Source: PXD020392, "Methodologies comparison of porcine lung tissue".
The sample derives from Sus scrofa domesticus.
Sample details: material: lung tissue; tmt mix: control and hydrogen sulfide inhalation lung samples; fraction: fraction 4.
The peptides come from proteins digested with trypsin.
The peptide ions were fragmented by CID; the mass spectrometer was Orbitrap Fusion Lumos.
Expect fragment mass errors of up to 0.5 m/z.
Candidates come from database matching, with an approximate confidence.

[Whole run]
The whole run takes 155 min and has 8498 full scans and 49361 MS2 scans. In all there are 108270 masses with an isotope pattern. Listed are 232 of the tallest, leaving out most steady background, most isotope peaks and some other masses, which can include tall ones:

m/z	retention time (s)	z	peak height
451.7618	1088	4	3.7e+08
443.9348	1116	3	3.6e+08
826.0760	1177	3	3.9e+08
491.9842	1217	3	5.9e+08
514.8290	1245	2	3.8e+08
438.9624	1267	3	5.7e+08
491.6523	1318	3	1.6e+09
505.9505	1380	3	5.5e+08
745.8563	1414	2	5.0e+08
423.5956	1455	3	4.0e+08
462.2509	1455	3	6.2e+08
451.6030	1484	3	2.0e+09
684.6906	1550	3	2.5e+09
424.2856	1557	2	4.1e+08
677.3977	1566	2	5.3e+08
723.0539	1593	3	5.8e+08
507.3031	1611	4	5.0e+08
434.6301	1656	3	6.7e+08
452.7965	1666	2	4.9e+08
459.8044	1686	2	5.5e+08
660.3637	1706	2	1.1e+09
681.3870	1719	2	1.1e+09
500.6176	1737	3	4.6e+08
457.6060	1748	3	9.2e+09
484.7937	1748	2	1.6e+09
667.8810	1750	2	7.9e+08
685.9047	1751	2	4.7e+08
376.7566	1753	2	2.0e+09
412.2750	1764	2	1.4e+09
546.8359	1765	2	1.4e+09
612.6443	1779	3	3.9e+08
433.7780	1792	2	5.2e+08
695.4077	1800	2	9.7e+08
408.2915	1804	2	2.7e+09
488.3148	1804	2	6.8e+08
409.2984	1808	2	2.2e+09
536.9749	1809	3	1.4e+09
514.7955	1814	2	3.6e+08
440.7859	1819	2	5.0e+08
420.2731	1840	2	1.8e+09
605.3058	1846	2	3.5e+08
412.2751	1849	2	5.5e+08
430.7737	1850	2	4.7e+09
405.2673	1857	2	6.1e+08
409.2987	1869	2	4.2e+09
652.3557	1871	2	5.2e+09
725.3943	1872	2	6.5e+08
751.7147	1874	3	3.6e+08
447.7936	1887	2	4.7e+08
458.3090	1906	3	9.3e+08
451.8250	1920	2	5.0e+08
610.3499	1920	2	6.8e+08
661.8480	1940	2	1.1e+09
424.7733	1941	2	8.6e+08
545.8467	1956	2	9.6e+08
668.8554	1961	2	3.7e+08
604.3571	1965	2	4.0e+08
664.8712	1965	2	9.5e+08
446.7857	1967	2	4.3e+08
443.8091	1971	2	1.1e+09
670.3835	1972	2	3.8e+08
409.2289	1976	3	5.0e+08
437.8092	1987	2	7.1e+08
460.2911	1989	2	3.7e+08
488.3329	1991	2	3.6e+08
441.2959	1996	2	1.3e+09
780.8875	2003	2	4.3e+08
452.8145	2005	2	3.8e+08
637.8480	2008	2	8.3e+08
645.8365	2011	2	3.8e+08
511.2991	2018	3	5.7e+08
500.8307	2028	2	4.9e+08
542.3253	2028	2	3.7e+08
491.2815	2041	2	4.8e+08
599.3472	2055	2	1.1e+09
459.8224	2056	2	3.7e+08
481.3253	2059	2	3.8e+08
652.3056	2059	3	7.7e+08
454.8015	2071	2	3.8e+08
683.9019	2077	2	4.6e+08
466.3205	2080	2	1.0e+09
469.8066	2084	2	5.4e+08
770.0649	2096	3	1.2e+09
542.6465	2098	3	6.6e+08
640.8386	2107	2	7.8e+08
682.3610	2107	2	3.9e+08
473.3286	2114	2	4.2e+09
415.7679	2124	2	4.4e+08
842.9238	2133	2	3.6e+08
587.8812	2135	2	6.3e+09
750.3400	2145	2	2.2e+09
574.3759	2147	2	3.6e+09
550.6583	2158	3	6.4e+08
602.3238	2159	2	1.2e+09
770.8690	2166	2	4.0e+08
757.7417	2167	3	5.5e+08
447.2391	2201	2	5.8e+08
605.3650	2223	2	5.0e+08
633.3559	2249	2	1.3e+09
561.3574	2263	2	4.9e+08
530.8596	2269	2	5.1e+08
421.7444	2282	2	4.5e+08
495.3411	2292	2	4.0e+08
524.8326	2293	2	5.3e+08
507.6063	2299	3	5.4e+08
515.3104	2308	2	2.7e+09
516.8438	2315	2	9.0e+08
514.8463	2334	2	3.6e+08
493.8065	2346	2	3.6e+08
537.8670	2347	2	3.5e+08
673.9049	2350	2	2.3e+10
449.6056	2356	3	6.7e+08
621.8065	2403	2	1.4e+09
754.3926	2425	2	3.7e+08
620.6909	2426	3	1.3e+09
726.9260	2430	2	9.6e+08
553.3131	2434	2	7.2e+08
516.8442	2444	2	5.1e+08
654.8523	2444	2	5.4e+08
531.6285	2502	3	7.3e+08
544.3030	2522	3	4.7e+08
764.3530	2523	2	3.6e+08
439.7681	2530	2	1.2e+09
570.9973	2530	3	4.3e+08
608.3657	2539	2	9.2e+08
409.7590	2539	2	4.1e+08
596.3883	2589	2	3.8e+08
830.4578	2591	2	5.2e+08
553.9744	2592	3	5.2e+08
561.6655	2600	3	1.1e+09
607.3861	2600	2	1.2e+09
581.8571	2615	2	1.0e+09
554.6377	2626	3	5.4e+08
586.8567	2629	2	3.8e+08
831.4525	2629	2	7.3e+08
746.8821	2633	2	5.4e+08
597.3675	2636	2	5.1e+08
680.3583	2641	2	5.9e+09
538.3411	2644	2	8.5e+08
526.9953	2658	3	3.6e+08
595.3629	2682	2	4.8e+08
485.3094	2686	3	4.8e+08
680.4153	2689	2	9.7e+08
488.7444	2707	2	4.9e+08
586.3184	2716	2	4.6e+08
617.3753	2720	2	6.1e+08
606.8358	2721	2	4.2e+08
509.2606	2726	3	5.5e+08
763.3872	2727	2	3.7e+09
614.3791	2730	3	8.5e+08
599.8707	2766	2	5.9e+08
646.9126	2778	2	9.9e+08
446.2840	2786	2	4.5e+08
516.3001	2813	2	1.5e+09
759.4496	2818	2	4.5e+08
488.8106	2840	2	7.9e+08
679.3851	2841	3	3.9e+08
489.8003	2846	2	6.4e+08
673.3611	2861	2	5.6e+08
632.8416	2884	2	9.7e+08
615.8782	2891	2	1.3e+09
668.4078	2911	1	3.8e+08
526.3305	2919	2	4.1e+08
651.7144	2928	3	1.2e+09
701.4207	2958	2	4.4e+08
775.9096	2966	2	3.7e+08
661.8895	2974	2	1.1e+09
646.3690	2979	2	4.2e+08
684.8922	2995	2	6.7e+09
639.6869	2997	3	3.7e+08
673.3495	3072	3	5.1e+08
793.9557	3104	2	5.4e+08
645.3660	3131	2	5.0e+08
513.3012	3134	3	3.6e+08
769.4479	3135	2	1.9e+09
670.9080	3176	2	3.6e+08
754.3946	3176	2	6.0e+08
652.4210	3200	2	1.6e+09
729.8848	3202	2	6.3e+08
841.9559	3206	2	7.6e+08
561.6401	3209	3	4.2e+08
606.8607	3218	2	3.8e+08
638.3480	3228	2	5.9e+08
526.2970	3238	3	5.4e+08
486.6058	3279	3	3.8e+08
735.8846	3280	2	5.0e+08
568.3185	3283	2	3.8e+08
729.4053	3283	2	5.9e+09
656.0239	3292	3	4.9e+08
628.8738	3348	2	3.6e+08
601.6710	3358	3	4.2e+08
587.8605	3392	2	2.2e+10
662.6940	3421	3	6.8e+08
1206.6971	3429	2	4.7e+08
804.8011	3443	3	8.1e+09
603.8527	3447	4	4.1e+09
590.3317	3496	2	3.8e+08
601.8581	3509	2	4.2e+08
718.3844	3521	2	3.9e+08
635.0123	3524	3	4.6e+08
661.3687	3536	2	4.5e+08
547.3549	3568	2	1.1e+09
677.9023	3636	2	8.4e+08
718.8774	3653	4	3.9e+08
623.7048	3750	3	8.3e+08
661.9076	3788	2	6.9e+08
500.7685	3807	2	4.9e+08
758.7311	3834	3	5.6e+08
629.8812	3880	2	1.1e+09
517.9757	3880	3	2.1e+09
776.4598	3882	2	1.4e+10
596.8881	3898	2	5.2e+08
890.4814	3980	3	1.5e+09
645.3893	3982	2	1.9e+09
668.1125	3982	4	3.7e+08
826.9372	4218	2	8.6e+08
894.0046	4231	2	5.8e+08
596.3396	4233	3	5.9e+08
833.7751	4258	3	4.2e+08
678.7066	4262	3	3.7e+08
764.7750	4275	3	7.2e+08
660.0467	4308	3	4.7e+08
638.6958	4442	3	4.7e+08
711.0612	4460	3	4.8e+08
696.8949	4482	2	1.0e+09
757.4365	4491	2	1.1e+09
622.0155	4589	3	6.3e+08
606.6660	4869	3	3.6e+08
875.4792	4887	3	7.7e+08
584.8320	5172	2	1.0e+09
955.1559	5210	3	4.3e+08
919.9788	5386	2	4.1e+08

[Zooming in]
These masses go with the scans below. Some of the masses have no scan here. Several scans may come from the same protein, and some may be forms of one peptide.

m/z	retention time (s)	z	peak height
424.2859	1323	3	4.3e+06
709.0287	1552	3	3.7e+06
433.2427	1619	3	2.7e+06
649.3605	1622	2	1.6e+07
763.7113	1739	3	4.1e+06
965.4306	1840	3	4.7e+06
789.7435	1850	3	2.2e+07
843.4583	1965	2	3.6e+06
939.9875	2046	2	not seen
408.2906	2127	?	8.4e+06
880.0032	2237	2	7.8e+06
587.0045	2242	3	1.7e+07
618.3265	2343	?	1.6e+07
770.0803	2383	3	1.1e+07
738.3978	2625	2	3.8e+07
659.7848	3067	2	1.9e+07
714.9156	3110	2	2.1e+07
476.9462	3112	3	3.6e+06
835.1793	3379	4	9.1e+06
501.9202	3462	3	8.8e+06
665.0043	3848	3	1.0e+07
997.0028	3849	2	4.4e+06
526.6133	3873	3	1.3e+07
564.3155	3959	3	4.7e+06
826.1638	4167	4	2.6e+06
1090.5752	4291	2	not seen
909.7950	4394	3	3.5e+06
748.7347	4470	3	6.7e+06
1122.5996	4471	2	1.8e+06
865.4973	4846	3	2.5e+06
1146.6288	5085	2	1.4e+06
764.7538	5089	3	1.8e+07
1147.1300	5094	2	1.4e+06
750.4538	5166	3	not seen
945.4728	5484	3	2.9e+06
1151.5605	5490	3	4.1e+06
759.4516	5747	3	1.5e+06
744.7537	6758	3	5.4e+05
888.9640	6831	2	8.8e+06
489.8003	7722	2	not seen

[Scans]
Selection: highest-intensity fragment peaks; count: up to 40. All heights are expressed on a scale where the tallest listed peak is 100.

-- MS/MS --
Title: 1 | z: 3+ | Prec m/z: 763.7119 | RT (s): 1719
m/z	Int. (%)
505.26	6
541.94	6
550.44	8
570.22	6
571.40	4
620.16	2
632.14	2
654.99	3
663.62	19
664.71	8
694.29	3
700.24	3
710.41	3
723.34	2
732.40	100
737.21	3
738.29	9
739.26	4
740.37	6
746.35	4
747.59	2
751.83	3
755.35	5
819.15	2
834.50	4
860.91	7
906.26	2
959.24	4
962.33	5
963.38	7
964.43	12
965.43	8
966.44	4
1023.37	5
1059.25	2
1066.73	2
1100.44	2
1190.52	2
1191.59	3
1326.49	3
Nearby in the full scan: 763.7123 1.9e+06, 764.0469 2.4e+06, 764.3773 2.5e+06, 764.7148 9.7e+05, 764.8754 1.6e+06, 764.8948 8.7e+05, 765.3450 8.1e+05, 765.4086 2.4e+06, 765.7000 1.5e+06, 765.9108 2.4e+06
Labelled peaks:
- y13^2+, 663.62
- b8, 964.43
- b6, 738.29
- y11^2+, 550.44
- b8 M+1, 965.43
- b4, 570.22
- y10, 962.33
- b6 M+1, 739.26
- b10, 1190.52
Match: [TMT6plex]-SGPVPAPEPEHGSGQC[Carbamidomethyl]GGAIR
Probability: 90%

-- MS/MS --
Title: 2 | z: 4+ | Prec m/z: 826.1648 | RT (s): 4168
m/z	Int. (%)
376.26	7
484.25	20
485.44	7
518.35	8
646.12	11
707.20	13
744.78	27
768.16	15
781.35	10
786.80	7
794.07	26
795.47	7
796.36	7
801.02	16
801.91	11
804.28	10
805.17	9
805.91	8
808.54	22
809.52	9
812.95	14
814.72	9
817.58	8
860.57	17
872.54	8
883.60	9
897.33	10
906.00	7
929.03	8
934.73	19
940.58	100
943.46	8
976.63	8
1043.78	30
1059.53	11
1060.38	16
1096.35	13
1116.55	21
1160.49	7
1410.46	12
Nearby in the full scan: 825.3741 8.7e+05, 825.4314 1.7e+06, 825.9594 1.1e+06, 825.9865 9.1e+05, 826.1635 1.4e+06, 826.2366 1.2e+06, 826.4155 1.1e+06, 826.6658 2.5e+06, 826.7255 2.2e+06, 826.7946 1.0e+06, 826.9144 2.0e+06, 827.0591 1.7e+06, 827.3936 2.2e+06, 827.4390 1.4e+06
Labelled peaks:
- a7, 940.58
- y7-H2O, 808.54
- y4, 484.25
- b16^2+, 1059.53
- y8, 883.60
- y7-H2O M+1, 809.52
- y4 M+1, 485.44
- b13^2+, 906.00
Match: [TMT6plex]-VPIVENSEC[Carbamidomethyl]DM[Oxidation]QYHLGLSTGDNIPIVR
Probability: 60%

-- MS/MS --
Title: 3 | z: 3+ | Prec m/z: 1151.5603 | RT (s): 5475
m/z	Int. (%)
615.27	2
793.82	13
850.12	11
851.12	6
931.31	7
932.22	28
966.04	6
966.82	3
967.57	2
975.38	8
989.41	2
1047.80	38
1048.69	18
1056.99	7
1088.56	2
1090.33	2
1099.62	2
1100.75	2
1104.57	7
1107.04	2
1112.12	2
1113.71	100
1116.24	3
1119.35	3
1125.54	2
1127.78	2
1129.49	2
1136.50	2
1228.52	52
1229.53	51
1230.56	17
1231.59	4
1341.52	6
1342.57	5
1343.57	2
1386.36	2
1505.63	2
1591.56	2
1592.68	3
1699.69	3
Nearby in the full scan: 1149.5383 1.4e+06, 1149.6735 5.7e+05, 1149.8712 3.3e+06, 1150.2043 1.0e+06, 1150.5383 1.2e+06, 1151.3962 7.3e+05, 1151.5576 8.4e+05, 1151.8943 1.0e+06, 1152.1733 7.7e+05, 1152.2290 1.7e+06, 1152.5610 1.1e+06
Labelled peaks:
- y10, 1228.52
- y10 M+1, 1229.53
- b16-H2O^2+, 1047.80
- b12^2+, 793.82
- b13^2+, 850.12
- b15^2+, 975.38
- b15-H2O^2+, 966.04
- y11, 1341.52
- y11 M+1, 1342.57
- b8, 1136.50
- b7, 989.41
Match: [TMT6plex]-SQTSQDLFSYQALYSYIPQNDDELELR
Probability: 60%

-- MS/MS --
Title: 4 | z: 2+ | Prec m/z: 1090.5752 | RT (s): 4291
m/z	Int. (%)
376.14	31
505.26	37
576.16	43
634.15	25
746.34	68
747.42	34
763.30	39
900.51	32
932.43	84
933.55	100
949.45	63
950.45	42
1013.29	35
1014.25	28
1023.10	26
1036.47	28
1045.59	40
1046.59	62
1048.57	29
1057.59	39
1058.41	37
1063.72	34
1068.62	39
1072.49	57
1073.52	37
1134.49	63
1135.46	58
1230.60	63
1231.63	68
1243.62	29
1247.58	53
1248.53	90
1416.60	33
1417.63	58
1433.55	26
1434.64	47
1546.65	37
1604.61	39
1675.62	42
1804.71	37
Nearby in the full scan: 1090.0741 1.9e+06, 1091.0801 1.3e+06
Labelled peaks:
- y6, 932.43
- y5 or b4-NH3, 746.34
- b8, 1134.49
- y9, 1230.60
- b6, 949.45
- b9, 1247.58
- y3, 576.16
- b6 M+1, 950.45
- y7, 1045.59
- b4, 763.30
- y2 or b2, 505.26
- y11, 1416.60
- y1, 376.14
- b10, 1433.55
- b3, 634.15
Match: [TMT6plex]-FQEEGEGQIWGLAEK[TMT6plex] picked at isotope +1
Probability: 90%
Alternative assignments: [TMT6plex]-FQEEGEGQ[Deamidated]IWGLAEK[TMT6plex] [5%]
Either deamidation, or the instrument picked a heavier isotope.

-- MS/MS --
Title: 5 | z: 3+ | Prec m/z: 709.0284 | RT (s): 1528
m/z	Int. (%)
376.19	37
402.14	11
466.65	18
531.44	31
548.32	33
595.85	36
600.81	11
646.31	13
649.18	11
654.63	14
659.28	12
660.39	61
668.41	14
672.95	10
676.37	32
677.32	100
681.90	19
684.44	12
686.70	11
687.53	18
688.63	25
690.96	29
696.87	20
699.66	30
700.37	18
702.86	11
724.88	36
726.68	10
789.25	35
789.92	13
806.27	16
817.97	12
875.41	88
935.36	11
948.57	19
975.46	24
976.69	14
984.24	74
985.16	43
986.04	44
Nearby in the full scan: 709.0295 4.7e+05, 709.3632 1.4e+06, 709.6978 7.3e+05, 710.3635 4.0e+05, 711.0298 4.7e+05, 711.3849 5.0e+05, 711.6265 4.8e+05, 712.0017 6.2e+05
Labelled peaks:
- y4, 677.32
- b11^2+, 875.41
- b7^2+, 660.39
- y1, 376.19
- b6^2+, 595.85
- b8^2+, 724.88
- b9^2+, 789.25
- y3, 548.32
- b5^2+, 531.44
- b4^2+, 466.65
- y5, 806.27
- a2, 646.31
- b10^2+, 817.97
- y4-H2O, 659.28
- b3^2+, 402.14
- y6, 935.36
- y10^2+, 726.68
Match: [TMT6plex]-SK[TMT6plex]EEEEEEEGDK[TMT6plex]
Probability: 99%

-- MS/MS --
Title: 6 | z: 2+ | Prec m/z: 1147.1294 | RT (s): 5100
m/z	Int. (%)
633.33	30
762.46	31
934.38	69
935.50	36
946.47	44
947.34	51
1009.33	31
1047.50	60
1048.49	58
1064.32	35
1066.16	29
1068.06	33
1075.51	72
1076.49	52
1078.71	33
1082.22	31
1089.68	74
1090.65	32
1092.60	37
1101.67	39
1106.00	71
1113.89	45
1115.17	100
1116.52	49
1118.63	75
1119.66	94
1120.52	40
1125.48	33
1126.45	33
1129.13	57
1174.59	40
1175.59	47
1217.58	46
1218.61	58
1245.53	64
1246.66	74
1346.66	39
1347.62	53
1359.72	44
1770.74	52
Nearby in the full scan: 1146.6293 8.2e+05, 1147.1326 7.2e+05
Labelled peaks:
- b8, 1118.63
- y7, 1075.51
- b6, 934.38
- y9, 1245.53
- b7, 1047.50
- y7 M+1, 1076.49
- b9, 1217.58
- y6, 946.47
- y8, 1174.59
- b10, 1346.66
- b6 M+1, 935.50
- y4, 762.46
- y3, 633.33
Match: [TMT6plex]-ATEQFQLAVEALEQEK[TMT6plex] picked at isotope +1
Probability: 90%

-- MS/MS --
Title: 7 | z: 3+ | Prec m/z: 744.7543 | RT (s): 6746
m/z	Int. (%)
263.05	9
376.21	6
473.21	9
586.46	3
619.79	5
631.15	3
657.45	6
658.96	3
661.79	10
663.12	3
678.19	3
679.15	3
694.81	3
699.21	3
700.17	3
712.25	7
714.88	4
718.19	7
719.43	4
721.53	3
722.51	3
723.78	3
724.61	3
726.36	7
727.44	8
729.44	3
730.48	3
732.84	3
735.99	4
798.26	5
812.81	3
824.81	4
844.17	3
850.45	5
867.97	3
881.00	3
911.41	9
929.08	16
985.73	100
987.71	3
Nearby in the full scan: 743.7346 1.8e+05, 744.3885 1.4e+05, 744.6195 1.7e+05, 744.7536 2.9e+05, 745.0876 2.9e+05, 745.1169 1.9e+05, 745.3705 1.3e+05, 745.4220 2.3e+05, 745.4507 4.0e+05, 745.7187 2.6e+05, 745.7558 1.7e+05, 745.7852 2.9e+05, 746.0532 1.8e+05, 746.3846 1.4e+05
Labelled peaks: none made
Match: unknown

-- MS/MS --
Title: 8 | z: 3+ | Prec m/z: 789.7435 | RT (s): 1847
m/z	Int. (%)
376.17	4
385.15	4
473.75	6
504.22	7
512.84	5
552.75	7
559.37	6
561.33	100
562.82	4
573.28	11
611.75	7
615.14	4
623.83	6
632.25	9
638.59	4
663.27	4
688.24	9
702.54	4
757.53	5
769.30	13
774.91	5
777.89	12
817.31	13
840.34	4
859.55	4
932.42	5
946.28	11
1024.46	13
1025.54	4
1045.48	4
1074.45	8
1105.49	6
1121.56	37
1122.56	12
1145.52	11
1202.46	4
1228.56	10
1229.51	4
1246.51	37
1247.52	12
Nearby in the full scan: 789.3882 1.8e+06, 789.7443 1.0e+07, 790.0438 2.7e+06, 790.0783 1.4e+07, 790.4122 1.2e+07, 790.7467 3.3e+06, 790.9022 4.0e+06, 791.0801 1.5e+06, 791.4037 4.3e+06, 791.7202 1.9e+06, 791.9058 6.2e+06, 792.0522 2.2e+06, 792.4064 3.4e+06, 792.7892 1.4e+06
Labelled peaks:
- y8^2+, 561.33
- b9, 1246.51
- y8, 1121.56
- y4, 769.30
- b5, 817.31
- y7, 1024.46
- y8 M+1, 1122.56
- b9 M+1, 1247.52
- b6, 946.28
- b8, 1145.52
- b8^2+, 573.28
- b9-H2O, 1228.56
- y3, 632.25
- b4, 688.24
- b7, 1074.45
- y9^2+, 611.75
- y2, 504.22
- b3, 559.37
- b9^2+, 623.83
- y7^2+, 512.84
- b15^2+, 932.42
- y7 M+1, 1025.54
- b10-H2O^2+, 663.27
- y4^2+, 385.15
- y1, 376.17
Match: [TMT6plex]-SLEEEEQATPPSAHQQK[TMT6plex]
Probability: 99%

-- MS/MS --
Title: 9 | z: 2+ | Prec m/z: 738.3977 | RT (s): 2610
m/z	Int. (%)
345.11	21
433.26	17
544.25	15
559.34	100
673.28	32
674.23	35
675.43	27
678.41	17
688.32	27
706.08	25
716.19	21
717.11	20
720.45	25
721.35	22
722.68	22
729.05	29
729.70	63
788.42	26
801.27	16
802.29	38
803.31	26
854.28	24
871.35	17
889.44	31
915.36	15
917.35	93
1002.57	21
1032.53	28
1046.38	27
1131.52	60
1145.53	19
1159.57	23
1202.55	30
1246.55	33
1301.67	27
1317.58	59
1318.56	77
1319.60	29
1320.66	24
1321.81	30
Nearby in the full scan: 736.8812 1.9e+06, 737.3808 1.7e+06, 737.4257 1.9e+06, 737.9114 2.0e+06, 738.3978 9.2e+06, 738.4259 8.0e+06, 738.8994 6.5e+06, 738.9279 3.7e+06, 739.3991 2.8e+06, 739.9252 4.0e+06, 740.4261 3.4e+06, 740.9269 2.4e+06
Labelled peaks:
- precursor-H2O^2+, 729.70
- b8, 1131.52
- b5, 802.29
- y6, 674.23
- b4, 673.28
- b6, 889.44
- b9, 1202.55
- y9, 1046.38
- b10, 1301.67
- y7, 803.31
- y10, 1159.57
- y3, 345.11
- b7, 1002.57
- b6-H2O, 871.35
- b3, 544.25
- y8-NH3, 915.36
Match: [TMT6plex]-SLNEESIEAVR
Probability: 99%

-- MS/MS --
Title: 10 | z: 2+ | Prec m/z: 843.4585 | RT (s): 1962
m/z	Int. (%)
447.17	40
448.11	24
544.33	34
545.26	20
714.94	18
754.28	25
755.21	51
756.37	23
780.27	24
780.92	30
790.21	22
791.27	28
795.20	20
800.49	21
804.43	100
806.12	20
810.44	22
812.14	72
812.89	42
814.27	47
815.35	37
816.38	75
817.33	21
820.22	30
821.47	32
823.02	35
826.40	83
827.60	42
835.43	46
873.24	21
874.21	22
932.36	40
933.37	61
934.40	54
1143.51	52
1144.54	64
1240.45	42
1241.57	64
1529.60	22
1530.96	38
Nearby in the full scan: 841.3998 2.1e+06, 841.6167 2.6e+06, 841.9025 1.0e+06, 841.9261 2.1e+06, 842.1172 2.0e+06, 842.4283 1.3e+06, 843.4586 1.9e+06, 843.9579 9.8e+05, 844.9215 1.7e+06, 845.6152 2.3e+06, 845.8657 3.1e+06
Labelled peaks:
- y6, 835.43
- y2, 447.17
- y7, 932.36
- b3, 544.33
- b5, 754.28
Match: [TMT6plex]-EGQPIPESGDAK[TMT6plex]
Probability: 90%

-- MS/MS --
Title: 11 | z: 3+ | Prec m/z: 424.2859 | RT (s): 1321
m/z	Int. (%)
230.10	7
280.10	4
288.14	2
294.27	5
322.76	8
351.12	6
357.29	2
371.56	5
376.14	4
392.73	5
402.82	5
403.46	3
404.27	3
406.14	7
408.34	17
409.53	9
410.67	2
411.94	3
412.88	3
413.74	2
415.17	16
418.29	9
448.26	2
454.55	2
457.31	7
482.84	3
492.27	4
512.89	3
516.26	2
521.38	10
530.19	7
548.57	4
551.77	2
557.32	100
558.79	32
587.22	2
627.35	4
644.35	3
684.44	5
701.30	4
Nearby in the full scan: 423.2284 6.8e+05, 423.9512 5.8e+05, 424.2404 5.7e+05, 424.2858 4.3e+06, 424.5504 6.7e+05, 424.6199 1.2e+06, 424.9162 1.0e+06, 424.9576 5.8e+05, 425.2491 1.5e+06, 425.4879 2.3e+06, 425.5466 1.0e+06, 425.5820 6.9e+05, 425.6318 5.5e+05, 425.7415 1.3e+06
Labelled peaks:
- precursor-H2O^3+, 418.29
- b4^2+, 322.76
- y6, 684.44
- b4, 644.35
- y2, 288.14
Match: [TMT6plex]-LFPGLILLR
Probability: 40%

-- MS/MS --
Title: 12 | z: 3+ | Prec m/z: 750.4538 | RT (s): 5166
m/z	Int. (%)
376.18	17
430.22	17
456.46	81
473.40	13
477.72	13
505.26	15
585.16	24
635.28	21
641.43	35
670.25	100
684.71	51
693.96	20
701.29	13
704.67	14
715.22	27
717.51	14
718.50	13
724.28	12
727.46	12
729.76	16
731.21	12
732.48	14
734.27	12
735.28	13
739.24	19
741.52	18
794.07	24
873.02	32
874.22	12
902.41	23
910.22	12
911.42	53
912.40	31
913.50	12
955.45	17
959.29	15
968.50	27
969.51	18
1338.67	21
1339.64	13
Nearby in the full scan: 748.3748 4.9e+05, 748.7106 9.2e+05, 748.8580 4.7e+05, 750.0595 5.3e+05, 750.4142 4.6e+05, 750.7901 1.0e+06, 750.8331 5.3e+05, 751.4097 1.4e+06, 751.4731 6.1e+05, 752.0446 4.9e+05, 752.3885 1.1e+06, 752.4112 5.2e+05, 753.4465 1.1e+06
Labelled peaks:
- b12^2+, 670.25
- y6^2+, 456.46
- y6, 911.42
- b11^2+, 641.43
- b16^2+, 873.02
- y6 M+1, 912.40
- y7, 968.50
- b10^2+, 585.16
- b12, 1338.67
- y7 M+1, 969.51
- y1, 376.18
- b2, 430.22
- y2, 505.26
- y4, 717.51
- y11^2+, 704.67
- b8^2+, 477.72
- b12 M+1, 1339.64
Match: [TMT6plex]-TVPGLSGIVDLGPPLVEK[TMT6plex]
Probability: 90%

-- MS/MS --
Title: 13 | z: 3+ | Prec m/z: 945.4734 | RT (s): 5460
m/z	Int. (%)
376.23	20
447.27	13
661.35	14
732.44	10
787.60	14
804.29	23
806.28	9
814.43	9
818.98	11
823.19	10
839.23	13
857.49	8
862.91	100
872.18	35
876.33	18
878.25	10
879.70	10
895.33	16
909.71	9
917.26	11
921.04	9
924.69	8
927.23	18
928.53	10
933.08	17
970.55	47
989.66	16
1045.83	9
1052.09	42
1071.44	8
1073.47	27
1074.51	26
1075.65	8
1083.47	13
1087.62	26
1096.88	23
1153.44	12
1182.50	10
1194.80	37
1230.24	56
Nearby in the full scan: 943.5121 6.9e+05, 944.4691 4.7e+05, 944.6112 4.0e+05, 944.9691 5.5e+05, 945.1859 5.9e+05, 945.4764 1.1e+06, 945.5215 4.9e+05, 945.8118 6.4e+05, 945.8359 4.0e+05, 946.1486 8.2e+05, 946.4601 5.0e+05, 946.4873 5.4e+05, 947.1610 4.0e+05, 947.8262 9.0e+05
Labelled peaks: none made
Match: unknown

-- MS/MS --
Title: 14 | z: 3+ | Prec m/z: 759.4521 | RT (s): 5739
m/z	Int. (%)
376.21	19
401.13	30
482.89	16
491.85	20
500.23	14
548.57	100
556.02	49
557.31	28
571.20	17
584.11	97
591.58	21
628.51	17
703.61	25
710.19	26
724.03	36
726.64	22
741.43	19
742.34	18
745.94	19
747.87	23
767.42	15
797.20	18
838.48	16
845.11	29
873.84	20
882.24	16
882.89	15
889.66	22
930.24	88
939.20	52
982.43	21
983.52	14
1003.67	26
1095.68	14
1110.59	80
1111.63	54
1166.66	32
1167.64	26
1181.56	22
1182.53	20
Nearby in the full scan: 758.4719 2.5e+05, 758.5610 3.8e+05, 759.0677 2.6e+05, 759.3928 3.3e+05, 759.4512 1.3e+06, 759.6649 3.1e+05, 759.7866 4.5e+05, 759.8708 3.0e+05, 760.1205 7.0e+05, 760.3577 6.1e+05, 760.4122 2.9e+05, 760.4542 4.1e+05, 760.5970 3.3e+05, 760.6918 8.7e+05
Labelled peaks:
- b9^2+, 584.11
- y10, 1110.59
- y10 M+1, 1111.63
- y10^2+, 556.02
- b9, 1166.66
- b3, 557.31
- b9 M+1, 1167.64
- y11, 1181.56
- y11^2+, 591.58
- b7, 982.43
- b7^2+, 491.85
- y11 M+1, 1182.53
- b13^2+, 797.20
- y5, 571.20
- b5, 767.42
- b8, 1095.68
- b7 M+1, 983.52
- y4, 500.23
Match: [TMT6plex]-LTIPISQIAPDLTLADLPR
Probability: 90%

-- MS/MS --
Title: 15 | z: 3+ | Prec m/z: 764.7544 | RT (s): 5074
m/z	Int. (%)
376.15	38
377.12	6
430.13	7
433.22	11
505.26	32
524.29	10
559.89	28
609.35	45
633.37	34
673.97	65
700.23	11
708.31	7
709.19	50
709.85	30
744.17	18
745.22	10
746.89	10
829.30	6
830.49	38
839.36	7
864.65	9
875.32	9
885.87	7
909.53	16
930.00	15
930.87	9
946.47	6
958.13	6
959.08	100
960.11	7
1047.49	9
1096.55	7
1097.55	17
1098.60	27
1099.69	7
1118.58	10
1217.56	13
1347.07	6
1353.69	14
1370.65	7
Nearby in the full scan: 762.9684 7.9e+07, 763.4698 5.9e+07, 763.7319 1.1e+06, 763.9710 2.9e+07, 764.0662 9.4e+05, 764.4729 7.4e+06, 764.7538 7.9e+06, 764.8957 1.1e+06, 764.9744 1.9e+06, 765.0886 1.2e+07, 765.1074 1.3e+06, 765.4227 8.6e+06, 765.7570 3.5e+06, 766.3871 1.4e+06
Labelled peaks:
- b15^2+, 959.08
- b10^2+, 673.97
- b11^2+, 709.19
- b9^2+, 609.35
- b13^2+, 830.49
- y1, 376.15
- y3, 633.37
- y2, 505.26
- b8^2+, 559.89
- y11^2+, 744.17
- b9, 1217.56
- b11-H2O^2+, 700.23
- b7^2+, 524.29
- b8, 1118.58
- y5, 875.32
- b7, 1047.49
- y6, 946.47
- y1 M+1, 377.12
Match: [TMT6plex]-ATEQFQLAVEALEQEK[TMT6plex]
Probability: 99%

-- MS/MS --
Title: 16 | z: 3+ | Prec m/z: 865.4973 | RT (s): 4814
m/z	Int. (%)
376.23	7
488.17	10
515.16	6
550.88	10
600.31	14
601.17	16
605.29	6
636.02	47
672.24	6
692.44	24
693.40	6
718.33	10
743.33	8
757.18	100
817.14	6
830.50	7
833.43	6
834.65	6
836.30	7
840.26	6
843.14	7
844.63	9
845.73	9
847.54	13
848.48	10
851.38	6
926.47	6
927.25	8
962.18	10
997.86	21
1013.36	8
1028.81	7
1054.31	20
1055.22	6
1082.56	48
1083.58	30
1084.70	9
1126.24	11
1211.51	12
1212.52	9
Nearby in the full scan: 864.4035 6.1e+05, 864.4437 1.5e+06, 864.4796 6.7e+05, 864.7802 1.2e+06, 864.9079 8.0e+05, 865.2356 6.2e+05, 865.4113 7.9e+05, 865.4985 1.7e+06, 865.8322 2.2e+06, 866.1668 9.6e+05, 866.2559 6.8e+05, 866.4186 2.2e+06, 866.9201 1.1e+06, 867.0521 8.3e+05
Labelled peaks:
- b10^2+, 757.18
- y10, 1082.56
- b8^2+, 636.02
- y10 M+1, 1083.58
- b9^2+, 692.44
- b15^2+, 997.86
- b16^2+, 1054.31
- y5, 601.17
- b7^2+, 600.31
- y11, 1211.51
- b14^2+, 962.18
- b6^2+, 550.88
- y4, 488.17
- y11 M+1, 1212.52
- y7, 743.33
- b13^2+, 926.47
- b5^2+, 515.16
- y6, 672.24
Match: [TMT6plex]-K[TMT6plex]ELAEAVALEPELAALPSER
Probability: 99%

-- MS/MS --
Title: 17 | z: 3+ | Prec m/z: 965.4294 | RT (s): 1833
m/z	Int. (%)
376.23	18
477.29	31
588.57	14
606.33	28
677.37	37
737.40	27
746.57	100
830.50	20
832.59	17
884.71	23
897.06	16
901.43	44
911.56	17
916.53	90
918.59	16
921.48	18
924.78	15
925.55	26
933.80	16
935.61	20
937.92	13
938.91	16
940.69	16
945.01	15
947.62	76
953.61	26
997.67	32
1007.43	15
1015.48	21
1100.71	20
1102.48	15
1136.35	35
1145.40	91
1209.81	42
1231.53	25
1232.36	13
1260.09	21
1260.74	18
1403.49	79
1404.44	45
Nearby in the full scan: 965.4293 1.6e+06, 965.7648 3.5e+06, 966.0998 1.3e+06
Labelled peaks:
- y11^2+, 746.57
- b23^2+, 1145.40
- b15, 1403.49
- b15 M+1, 1404.44
- b9, 901.43
- b24^2+, 1209.81
- y4, 677.37
- y8 or b23-H2O^2+, 1136.35
- y17^2+, 997.67
- y2, 477.29
- y3, 606.33
- b13, 1231.53
- b11, 1015.48
- b25^2+, 1260.09
- b8, 830.50
- b22-H2O^2+, 1100.71
- b19-H2O^2+, 935.61
- y1, 376.23
- y13^2+, 832.59
- y15^2+, 940.69
- y14^2+, 897.06
- b12, 1102.48
- y7, 1007.43
- b13 M+1, 1232.36
Match: [TMT6plex]-GGGAGGDEAGGSEGDPEEEDSQAETK[TMT6plex]
Probability: 90%

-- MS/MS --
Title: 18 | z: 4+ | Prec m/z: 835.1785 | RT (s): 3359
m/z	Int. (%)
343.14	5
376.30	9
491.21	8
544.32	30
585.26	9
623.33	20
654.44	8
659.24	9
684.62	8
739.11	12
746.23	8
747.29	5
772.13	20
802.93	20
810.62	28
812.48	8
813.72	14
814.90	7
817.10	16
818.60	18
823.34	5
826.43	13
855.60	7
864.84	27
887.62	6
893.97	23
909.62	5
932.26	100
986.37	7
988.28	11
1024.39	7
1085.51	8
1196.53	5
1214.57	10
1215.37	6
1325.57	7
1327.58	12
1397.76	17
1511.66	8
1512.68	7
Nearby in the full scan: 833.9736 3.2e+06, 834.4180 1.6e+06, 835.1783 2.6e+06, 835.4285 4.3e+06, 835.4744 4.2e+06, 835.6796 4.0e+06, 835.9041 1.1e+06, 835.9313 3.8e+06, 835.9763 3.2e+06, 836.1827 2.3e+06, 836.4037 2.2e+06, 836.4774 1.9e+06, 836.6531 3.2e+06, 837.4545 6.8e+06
Labelled peaks:
- b21^3+, 932.26
- y3, 544.32
- b18^3+, 810.62
- b19^3+, 864.84
- b20^3+, 893.97
- b17^3+, 772.13
- b21^2+, 1397.76
- b16^3+, 739.11
- b23^3+, 988.28
- y4, 659.24
- y1, 376.30
- y5, 746.23
- y11-H2O, 1511.66
- b15^3+, 684.62
- y7, 1024.39
- y5 M+1, 747.29
Match: [TMT6plex]-HGK[TMT6plex]PTDSTPAAWTQDYVDYSDPAK[TMT6plex]
Probability: 90%

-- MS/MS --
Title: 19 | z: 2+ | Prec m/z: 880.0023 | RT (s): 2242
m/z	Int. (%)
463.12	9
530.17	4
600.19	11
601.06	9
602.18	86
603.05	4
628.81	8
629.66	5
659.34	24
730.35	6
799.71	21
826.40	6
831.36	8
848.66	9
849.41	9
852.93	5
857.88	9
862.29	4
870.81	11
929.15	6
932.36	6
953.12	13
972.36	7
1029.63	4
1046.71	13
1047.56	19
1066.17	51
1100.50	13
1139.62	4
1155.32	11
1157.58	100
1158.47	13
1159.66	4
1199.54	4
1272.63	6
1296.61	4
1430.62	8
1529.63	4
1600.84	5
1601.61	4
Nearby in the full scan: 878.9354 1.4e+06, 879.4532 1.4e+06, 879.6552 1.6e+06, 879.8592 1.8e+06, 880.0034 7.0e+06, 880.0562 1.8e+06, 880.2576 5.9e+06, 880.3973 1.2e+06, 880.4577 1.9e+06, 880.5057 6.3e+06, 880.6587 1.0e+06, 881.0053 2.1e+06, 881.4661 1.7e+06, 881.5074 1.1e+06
Labelled peaks:
- y9, 1157.58
- b4, 602.18
- y4, 659.34
- y9 M+1, 1158.47
- b9, 1100.50
- precursor-H2O^2+, 870.81
- y2, 463.12
- y12, 1430.62
- y6, 831.36
- y5, 730.35
- y10, 1272.63
- y7, 932.36
- b4 M+1, 603.05
- b11, 1296.61
- y9-H2O, 1139.62
- b8, 1029.63
Match: [TMT6plex]-VGTDPQTTAPVSK[TMT6plex]
Probability: 99%

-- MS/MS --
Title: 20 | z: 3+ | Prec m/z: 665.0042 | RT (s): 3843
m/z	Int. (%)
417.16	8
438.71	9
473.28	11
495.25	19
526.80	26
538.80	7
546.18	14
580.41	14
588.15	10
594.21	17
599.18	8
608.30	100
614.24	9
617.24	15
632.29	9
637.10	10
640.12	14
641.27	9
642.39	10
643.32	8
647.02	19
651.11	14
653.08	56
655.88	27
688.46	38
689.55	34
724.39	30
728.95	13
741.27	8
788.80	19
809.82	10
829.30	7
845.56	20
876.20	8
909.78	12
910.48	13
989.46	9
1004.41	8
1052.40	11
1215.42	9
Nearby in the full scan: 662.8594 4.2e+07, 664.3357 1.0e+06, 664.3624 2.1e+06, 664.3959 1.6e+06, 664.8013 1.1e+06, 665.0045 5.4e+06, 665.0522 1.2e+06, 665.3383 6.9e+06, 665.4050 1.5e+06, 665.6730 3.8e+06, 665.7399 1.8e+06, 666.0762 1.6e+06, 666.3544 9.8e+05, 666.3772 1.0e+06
Labelled peaks:
- b9^2+, 653.08
- y6, 688.46
- b11^2+, 724.39
- b13^2+, 845.56
- b12^2+, 788.80
- y5, 617.24
- y4, 546.18
- b8-H2O^2+, 580.41
- b14^2+, 909.78
- b6, 989.46
- y9, 1004.41
- y5-H2O, 599.18
- b5, 876.20
- y3, 417.16
- b7^2+, 538.80
Match: [TMT6plex]-C[Carbamidomethyl]AQTWLSTQAAELER
Probability: 90%

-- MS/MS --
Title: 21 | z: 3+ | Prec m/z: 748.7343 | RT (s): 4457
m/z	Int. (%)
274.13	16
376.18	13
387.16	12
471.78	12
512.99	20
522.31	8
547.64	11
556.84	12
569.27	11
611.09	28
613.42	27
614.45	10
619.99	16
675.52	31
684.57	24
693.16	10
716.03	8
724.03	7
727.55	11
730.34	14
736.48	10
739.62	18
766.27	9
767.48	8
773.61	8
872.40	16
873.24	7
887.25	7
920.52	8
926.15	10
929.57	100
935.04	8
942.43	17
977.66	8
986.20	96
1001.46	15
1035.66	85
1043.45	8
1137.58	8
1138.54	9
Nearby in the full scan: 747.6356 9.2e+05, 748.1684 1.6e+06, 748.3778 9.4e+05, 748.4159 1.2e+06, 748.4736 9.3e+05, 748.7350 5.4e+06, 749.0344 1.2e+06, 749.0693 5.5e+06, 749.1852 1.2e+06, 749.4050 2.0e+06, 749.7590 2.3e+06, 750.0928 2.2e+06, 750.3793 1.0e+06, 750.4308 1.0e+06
Labelled peaks:
- b14^2+, 929.57
- b15^2+, 986.20
- b16^2+, 1035.66
- b9-H2O^2+, 613.42
- b6, 942.43
- y7, 872.40
- y2, 274.13
- y8, 1001.46
- b4, 730.34
- b8-H2O^2+, 556.84
- y3, 387.16
- b6^2+, 471.78
- b14-H2O^2+, 920.52
- b7^2+, 522.31
- b7, 1043.45
- y7 M+1, 873.24
Match: [TMT6plex]-ENQELVTSLEEENLLVR
Probability: 90%

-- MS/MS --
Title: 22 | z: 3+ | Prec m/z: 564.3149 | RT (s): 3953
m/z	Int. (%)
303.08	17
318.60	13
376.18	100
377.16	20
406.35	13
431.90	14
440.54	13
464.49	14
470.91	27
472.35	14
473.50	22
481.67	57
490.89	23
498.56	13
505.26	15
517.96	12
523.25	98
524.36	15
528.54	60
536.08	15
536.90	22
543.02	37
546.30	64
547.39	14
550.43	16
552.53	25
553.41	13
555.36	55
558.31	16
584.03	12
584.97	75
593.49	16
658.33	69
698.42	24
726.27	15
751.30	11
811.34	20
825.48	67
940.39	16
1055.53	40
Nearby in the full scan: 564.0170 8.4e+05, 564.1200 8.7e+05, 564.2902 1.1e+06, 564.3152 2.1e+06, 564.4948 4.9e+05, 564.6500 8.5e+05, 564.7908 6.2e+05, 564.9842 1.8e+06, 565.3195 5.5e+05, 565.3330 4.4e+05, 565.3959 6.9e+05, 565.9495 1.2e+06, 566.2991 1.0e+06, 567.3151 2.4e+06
Labelled peaks:
- y1, 376.18
- y2, 523.25
- b8^2+, 584.97
- b9^2+, 658.33
- b7^2+, 528.54
- b7, 1055.53
- b6^2+, 470.91
- b4, 698.42
- b5, 811.34
- y1 M+1, 377.16
- b6, 940.39
- precursor-H2O^3+, 558.31
- y2-H2O, 505.26
- y2 M+1, 524.36
- b2, 472.35
- y5-H2O^2+, 431.90
- y3^2+, 318.60
- b5^2+, 406.35
- y5^2+, 440.54
- y4, 751.30
Match: [TMT6plex]-ELPELEDLM[Oxidation]K[TMT6plex]
Probability: 99%

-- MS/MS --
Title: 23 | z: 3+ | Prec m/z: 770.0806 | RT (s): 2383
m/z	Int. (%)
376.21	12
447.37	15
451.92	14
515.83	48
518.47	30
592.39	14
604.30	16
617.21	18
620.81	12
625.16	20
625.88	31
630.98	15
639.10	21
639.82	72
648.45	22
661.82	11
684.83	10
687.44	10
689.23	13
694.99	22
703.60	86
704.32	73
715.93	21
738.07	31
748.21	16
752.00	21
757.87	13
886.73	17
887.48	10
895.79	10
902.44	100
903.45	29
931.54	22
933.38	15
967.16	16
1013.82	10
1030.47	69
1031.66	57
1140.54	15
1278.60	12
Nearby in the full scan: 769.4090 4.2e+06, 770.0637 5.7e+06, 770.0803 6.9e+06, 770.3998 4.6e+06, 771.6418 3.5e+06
Labelled peaks:
- y7, 902.44
- b12^2+, 703.60
- b11^2+, 639.82
- y8, 1030.47
- y8 M+1, 1031.66
- y8^2+, 515.83
- y3 or b8^2+, 518.47
- y7 M+1, 903.45
- b17^2+, 931.54
- b10^2+, 604.30
- b18^2+, 967.16
- y2, 447.37
- y7^2+, 451.92
- y1, 376.21
- b11, 1278.60
- b16^2+, 895.79
Match: [TMT6plex]-LPSHADAN[Deamidated]GNAQPSSLAAK[TMT6plex]
Probability: 80%
Alternative assignments: [TMT6plex]-LPSHADANGN[Deamidated]AQPSSLAAK[TMT6plex] [10%]
Positional isomers that this scan does not fully resolve.

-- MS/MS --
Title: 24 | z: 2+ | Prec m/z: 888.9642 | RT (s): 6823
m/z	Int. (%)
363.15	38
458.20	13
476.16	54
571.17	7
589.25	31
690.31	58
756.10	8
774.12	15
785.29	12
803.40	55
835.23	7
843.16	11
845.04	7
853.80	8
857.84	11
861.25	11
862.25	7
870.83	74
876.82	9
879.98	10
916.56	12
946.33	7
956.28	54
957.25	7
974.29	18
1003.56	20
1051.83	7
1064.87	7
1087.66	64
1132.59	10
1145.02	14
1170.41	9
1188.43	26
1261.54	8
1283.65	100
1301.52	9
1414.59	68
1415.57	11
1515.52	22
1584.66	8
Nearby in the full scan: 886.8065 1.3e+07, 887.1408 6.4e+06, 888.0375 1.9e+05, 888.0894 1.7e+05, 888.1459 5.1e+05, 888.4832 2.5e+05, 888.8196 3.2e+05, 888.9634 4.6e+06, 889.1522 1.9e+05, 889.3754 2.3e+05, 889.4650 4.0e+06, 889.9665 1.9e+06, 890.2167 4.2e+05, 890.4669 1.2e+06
Labelled peaks:
- y7, 1003.56
- b7, 774.12
- y2-NH3, 458.20
- precursor-H2O^2+, 879.98
- y8 or b10, 1132.59
- y9, 1261.54
- b7-H2O, 756.10
Match: [Acetyl]-M[Oxidation]AALAEEQTEVAVK[TMT6plex]
Probability: 60%

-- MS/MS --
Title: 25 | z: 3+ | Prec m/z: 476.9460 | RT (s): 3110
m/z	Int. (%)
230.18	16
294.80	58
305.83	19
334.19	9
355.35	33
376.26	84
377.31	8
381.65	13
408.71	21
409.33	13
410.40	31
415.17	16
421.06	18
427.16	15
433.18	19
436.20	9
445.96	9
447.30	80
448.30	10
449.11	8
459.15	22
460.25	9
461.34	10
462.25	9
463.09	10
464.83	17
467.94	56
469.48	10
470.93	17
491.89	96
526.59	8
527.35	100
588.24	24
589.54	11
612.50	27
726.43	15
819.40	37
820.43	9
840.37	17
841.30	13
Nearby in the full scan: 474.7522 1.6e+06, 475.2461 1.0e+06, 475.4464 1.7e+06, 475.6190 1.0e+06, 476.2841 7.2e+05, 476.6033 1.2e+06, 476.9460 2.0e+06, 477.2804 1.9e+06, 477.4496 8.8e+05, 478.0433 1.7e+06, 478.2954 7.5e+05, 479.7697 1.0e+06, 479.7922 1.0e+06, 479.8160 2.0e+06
Labelled peaks:
- b8^2+, 527.35
- b7^2+, 491.89
- y1, 376.26
- y2, 447.30
- b6, 819.40
- b6^2+, 410.40
- y3^2+, 305.83
- b5^2+, 381.65
- y2 M+1, 448.30
- b6 M+1, 820.43
- y4^2+, 334.19
- y6^2+, 436.20
- y1 M+1, 377.31
Match: [TMT6plex]-SLQFGGYAK[TMT6plex]
Probability: 99%

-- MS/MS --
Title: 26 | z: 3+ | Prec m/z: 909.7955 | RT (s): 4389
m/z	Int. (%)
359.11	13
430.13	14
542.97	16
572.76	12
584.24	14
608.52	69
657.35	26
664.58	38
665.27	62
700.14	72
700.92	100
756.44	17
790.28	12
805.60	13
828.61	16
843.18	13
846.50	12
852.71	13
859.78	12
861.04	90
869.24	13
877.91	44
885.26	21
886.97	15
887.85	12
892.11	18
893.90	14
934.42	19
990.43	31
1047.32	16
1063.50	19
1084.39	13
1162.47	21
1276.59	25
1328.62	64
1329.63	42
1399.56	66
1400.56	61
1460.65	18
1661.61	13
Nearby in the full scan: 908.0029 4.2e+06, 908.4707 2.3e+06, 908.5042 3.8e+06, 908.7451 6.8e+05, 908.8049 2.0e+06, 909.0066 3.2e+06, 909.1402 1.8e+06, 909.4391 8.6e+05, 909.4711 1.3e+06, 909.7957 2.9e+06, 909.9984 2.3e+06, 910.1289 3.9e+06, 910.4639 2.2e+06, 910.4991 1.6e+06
Labelled peaks:
- y14^2+, 700.14
- b10^2+, 608.52
- y14, 1399.56
- b11, 1328.62
- y14 M+1, 1400.56
- b11 M+1, 1329.63
- b7, 990.43
- b4-H2O, 657.35
- y19-NH3^2+ or y19-H2O^2+, 934.42
- b8, 1047.32
- b17-H2O^2+, 886.97
- b6, 843.18
- y18^2+, 869.24
- b9^2+, 572.76
- y7, 790.28
Match: [TMT6plex]-TQDTPAFGPALPPGGGPFPANADFR
Probability: 90%

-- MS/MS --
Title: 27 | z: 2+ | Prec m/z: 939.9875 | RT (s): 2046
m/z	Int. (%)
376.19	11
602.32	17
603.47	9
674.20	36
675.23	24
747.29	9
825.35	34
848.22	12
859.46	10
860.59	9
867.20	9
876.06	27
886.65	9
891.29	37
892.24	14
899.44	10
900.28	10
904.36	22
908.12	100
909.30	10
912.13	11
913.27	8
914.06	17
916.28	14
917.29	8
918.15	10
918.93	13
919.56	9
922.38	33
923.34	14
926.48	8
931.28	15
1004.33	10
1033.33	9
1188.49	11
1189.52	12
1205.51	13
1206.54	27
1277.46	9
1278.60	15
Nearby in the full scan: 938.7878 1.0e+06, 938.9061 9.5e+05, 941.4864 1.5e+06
Labelled peaks:
- b4, 674.20
- y3, 602.32
- y9, 1205.51
- y1, 376.19
- y9-NH3, 1188.49
- b10, 1277.46
Match: [TMT6plex]-SLEDQETTGSPEK[TMT6plex]
Probability: 90%

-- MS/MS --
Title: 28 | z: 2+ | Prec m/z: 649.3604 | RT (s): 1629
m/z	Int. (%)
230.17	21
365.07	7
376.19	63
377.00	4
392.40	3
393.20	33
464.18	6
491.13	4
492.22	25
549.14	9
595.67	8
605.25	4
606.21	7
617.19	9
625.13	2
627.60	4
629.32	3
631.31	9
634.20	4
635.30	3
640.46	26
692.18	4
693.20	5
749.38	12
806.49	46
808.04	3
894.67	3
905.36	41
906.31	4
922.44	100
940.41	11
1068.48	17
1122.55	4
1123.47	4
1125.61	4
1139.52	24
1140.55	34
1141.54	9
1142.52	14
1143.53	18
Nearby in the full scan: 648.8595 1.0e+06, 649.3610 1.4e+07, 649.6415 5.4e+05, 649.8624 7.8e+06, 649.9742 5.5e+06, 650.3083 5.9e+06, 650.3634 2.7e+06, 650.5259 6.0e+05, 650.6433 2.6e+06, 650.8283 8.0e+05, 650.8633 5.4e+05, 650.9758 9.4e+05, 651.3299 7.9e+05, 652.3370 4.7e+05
Labelled peaks:
- b7, 922.44
- y1, 376.19
- y6, 806.49
- y7, 905.36
- b1, 393.20
- precursor-H2O^2+, 640.46
- b2, 492.22
- y5, 749.38
- b3, 549.14
- a1, 365.07
- b4, 606.21
- a2, 464.18
- b5, 693.20
- y7 M+1, 906.31
- y1 M+1, 377.00
- y4, 692.18
- y3, 605.25
- y2, 491.13
Match: [TMT6plex]-YVGGSNDK[TMT6plex]
Probability: 99%

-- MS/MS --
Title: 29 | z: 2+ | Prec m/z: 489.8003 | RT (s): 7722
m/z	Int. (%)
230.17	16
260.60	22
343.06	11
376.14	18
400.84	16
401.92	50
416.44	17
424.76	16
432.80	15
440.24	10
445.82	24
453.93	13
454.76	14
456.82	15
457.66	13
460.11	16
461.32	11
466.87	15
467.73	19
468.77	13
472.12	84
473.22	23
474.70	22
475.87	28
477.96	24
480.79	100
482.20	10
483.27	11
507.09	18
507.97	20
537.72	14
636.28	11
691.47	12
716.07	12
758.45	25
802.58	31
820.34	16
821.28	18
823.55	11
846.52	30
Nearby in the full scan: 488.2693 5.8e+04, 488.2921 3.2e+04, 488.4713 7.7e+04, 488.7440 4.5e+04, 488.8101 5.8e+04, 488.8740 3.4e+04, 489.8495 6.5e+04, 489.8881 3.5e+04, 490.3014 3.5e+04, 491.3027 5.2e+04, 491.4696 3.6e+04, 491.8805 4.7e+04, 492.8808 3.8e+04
Labelled peaks:
- precursor-H2O^2+, 480.79
- y4, 401.92
- b1, 343.06
- y6, 636.28
Match: [TMT6plex]-LYAIGGR
Probability: 10%
Alternative assignments: [TMT6plex]-LYALGGR [10%]; [TMT6plex]-IYALGGR [10%]
These differ only by I and L, which have the same mass.

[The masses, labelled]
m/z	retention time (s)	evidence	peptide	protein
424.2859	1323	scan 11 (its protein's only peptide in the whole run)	[TMT6plex]-LFPGLILLR (only a guess)	Nucleotide exchange factor SIL1 (A0A8D1MQ77), if the peptide is right (rests on one peptide)
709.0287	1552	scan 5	[TMT6plex]-SK[TMT6plex]EEEEEEEGDK[TMT6plex]	KIAA1217 (A0A8D1K6K5)
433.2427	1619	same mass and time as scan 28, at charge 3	[TMT6plex]-YVGGSNDK[TMT6plex]	HEBP1
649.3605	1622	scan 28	[TMT6plex]-YVGGSNDK[TMT6plex]	HEBP1
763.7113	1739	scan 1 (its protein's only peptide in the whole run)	[TMT6plex]-SGPVPAPEPEHGSGQC[Carbamidomethyl]GGAIR	JCAD (rests on one peptide)
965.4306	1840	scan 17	[TMT6plex]-GGGAGGDEAGGSEGDPEEEDSQAETK[TMT6plex]	TACC1
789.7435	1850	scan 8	[TMT6plex]-SLEEEEQATPPSAHQQK[TMT6plex]	NES
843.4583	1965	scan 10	[TMT6plex]-EGQPIPESGDAK[TMT6plex]	SIPA1
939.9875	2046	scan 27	[TMT6plex]-SLEDQETTGSPEK[TMT6plex]	NES
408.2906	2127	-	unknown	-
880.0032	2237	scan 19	[TMT6plex]-VGTDPQTTAPVSK[TMT6plex]	Sorbin and SH3 domain containing 1 (A0A8D1Q193)
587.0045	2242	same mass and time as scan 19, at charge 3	[TMT6plex]-VGTDPQTTAPVSK[TMT6plex]	Sorbin and SH3 domain containing 1 (A0A8D1Q193)
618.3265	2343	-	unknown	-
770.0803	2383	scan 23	[TMT6plex]-LPSHADAN[Deamidated]GNAQPSSLAAK[TMT6plex] (site uncertain)	Sorbin and SH3 domain containing 1 (A0A8D1Q193)
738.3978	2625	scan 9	[TMT6plex]-SLNEESIEAVR	NES
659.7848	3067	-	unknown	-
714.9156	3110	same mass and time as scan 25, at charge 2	[TMT6plex]-SLQFGGYAK[TMT6plex]	HEBP1
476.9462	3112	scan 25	[TMT6plex]-SLQFGGYAK[TMT6plex]	HEBP1
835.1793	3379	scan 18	[TMT6plex]-HGK[TMT6plex]PTDSTPAAWTQDYVDYSDPAK[TMT6plex]	DKC1
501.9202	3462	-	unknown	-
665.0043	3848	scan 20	[TMT6plex]-C[Carbamidomethyl]AQTWLSTQAAELER	NES
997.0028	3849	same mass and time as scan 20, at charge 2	[TMT6plex]-C[Carbamidomethyl]AQTWLSTQAAELER	NES
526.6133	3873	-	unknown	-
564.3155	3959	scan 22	[TMT6plex]-ELPELEDLM[Oxidation]K[TMT6plex]	Glyoxalase domain-containing protein 4 (A0A480YQJ2)
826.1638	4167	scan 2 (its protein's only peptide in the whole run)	[TMT6plex]-VPIVENSEC[Carbamidomethyl]DM[Oxidation]QYHLGLSTGDNIPIVR (uncertain)	MCT7, if the peptide is right (rests on one peptide)
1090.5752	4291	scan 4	[TMT6plex]-FQEEGEGQIWGLAEK[TMT6plex] picked at isotope +1	NES
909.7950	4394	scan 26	[TMT6plex]-TQDTPAFGPALPPGGGPFPANADFR	SIPA1
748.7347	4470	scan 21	[TMT6plex]-ENQELVTSLEEENLLVR	NES
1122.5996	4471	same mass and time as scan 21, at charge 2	[TMT6plex]-ENQELVTSLEEENLLVR	NES
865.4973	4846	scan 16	[TMT6plex]-K[TMT6plex]ELAEAVALEPELAALPSER	NES
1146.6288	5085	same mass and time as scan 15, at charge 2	[TMT6plex]-ATEQFQLAVEALEQEK[TMT6plex]	NES
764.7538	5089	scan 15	[TMT6plex]-ATEQFQLAVEALEQEK[TMT6plex]	NES
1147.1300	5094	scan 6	[TMT6plex]-ATEQFQLAVEALEQEK[TMT6plex] picked at isotope +1	NES
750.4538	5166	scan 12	[TMT6plex]-TVPGLSGIVDLGPPLVEK[TMT6plex]	KIAA1217 (A0A8D1K6K5)
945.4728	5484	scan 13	unknown	-
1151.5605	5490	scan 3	[TMT6plex]-SQTSQDLFSYQALYSYIPQNDDELELR (uncertain)	Sorbin and SH3 domain containing 1 (A0A8D1Q193), if the peptide is right
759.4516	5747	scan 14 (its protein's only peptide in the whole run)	[TMT6plex]-LTIPISQIAPDLTLADLPR	LRRK2 (rests on one peptide)
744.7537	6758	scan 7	unknown	-
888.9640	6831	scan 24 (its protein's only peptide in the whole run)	[Acetyl]-M[Oxidation]AALAEEQTEVAVK[TMT6plex] (uncertain)	TAF5, if the peptide is right (rests on one peptide)
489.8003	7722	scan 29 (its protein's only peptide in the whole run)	[TMT6plex]-LYAIGGR (only a guess)	KLHL33, if the peptide is right (rests on one peptide)

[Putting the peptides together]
- Scans 4, 6, 8, 9, 15, 16, 20, 21 and 27: 8 peptides of Nestin (NES, I3LNY6). These scans cover residues 243-257, 378-393, 615-629, 784-800, 884-896, 969-979, 1074-1090 and 1282-1301 of its 1764 residues.
- Scans 5 and 12: 2 peptides of KIAA1217 (KIAA1217, A0A8D1K6K5). These scans cover residues 525-542 and 1110-1121 of its 1931 residues.
- Scans 10 and 26: 2 peptides of Signal-induced proliferation-associated protein 1 (SIPA1, A0A8D1FQX2). These scans cover residues 482-506 and 951-962 of its 1044 residues.
- Scans 19 and 23: 2 peptides of Sorbin and SH3 domain containing 1 (A0A8D1Q193). These scans cover residues 258-276 and 305-317 of its 1510 residues. Scan 3 may belong here too.
- Scans 25 and 28: 2 peptides of Heme-binding protein 1 (HEBP1, Q5ISC6). These scans cover residues 65-72 and 132-140 of its 189 residues.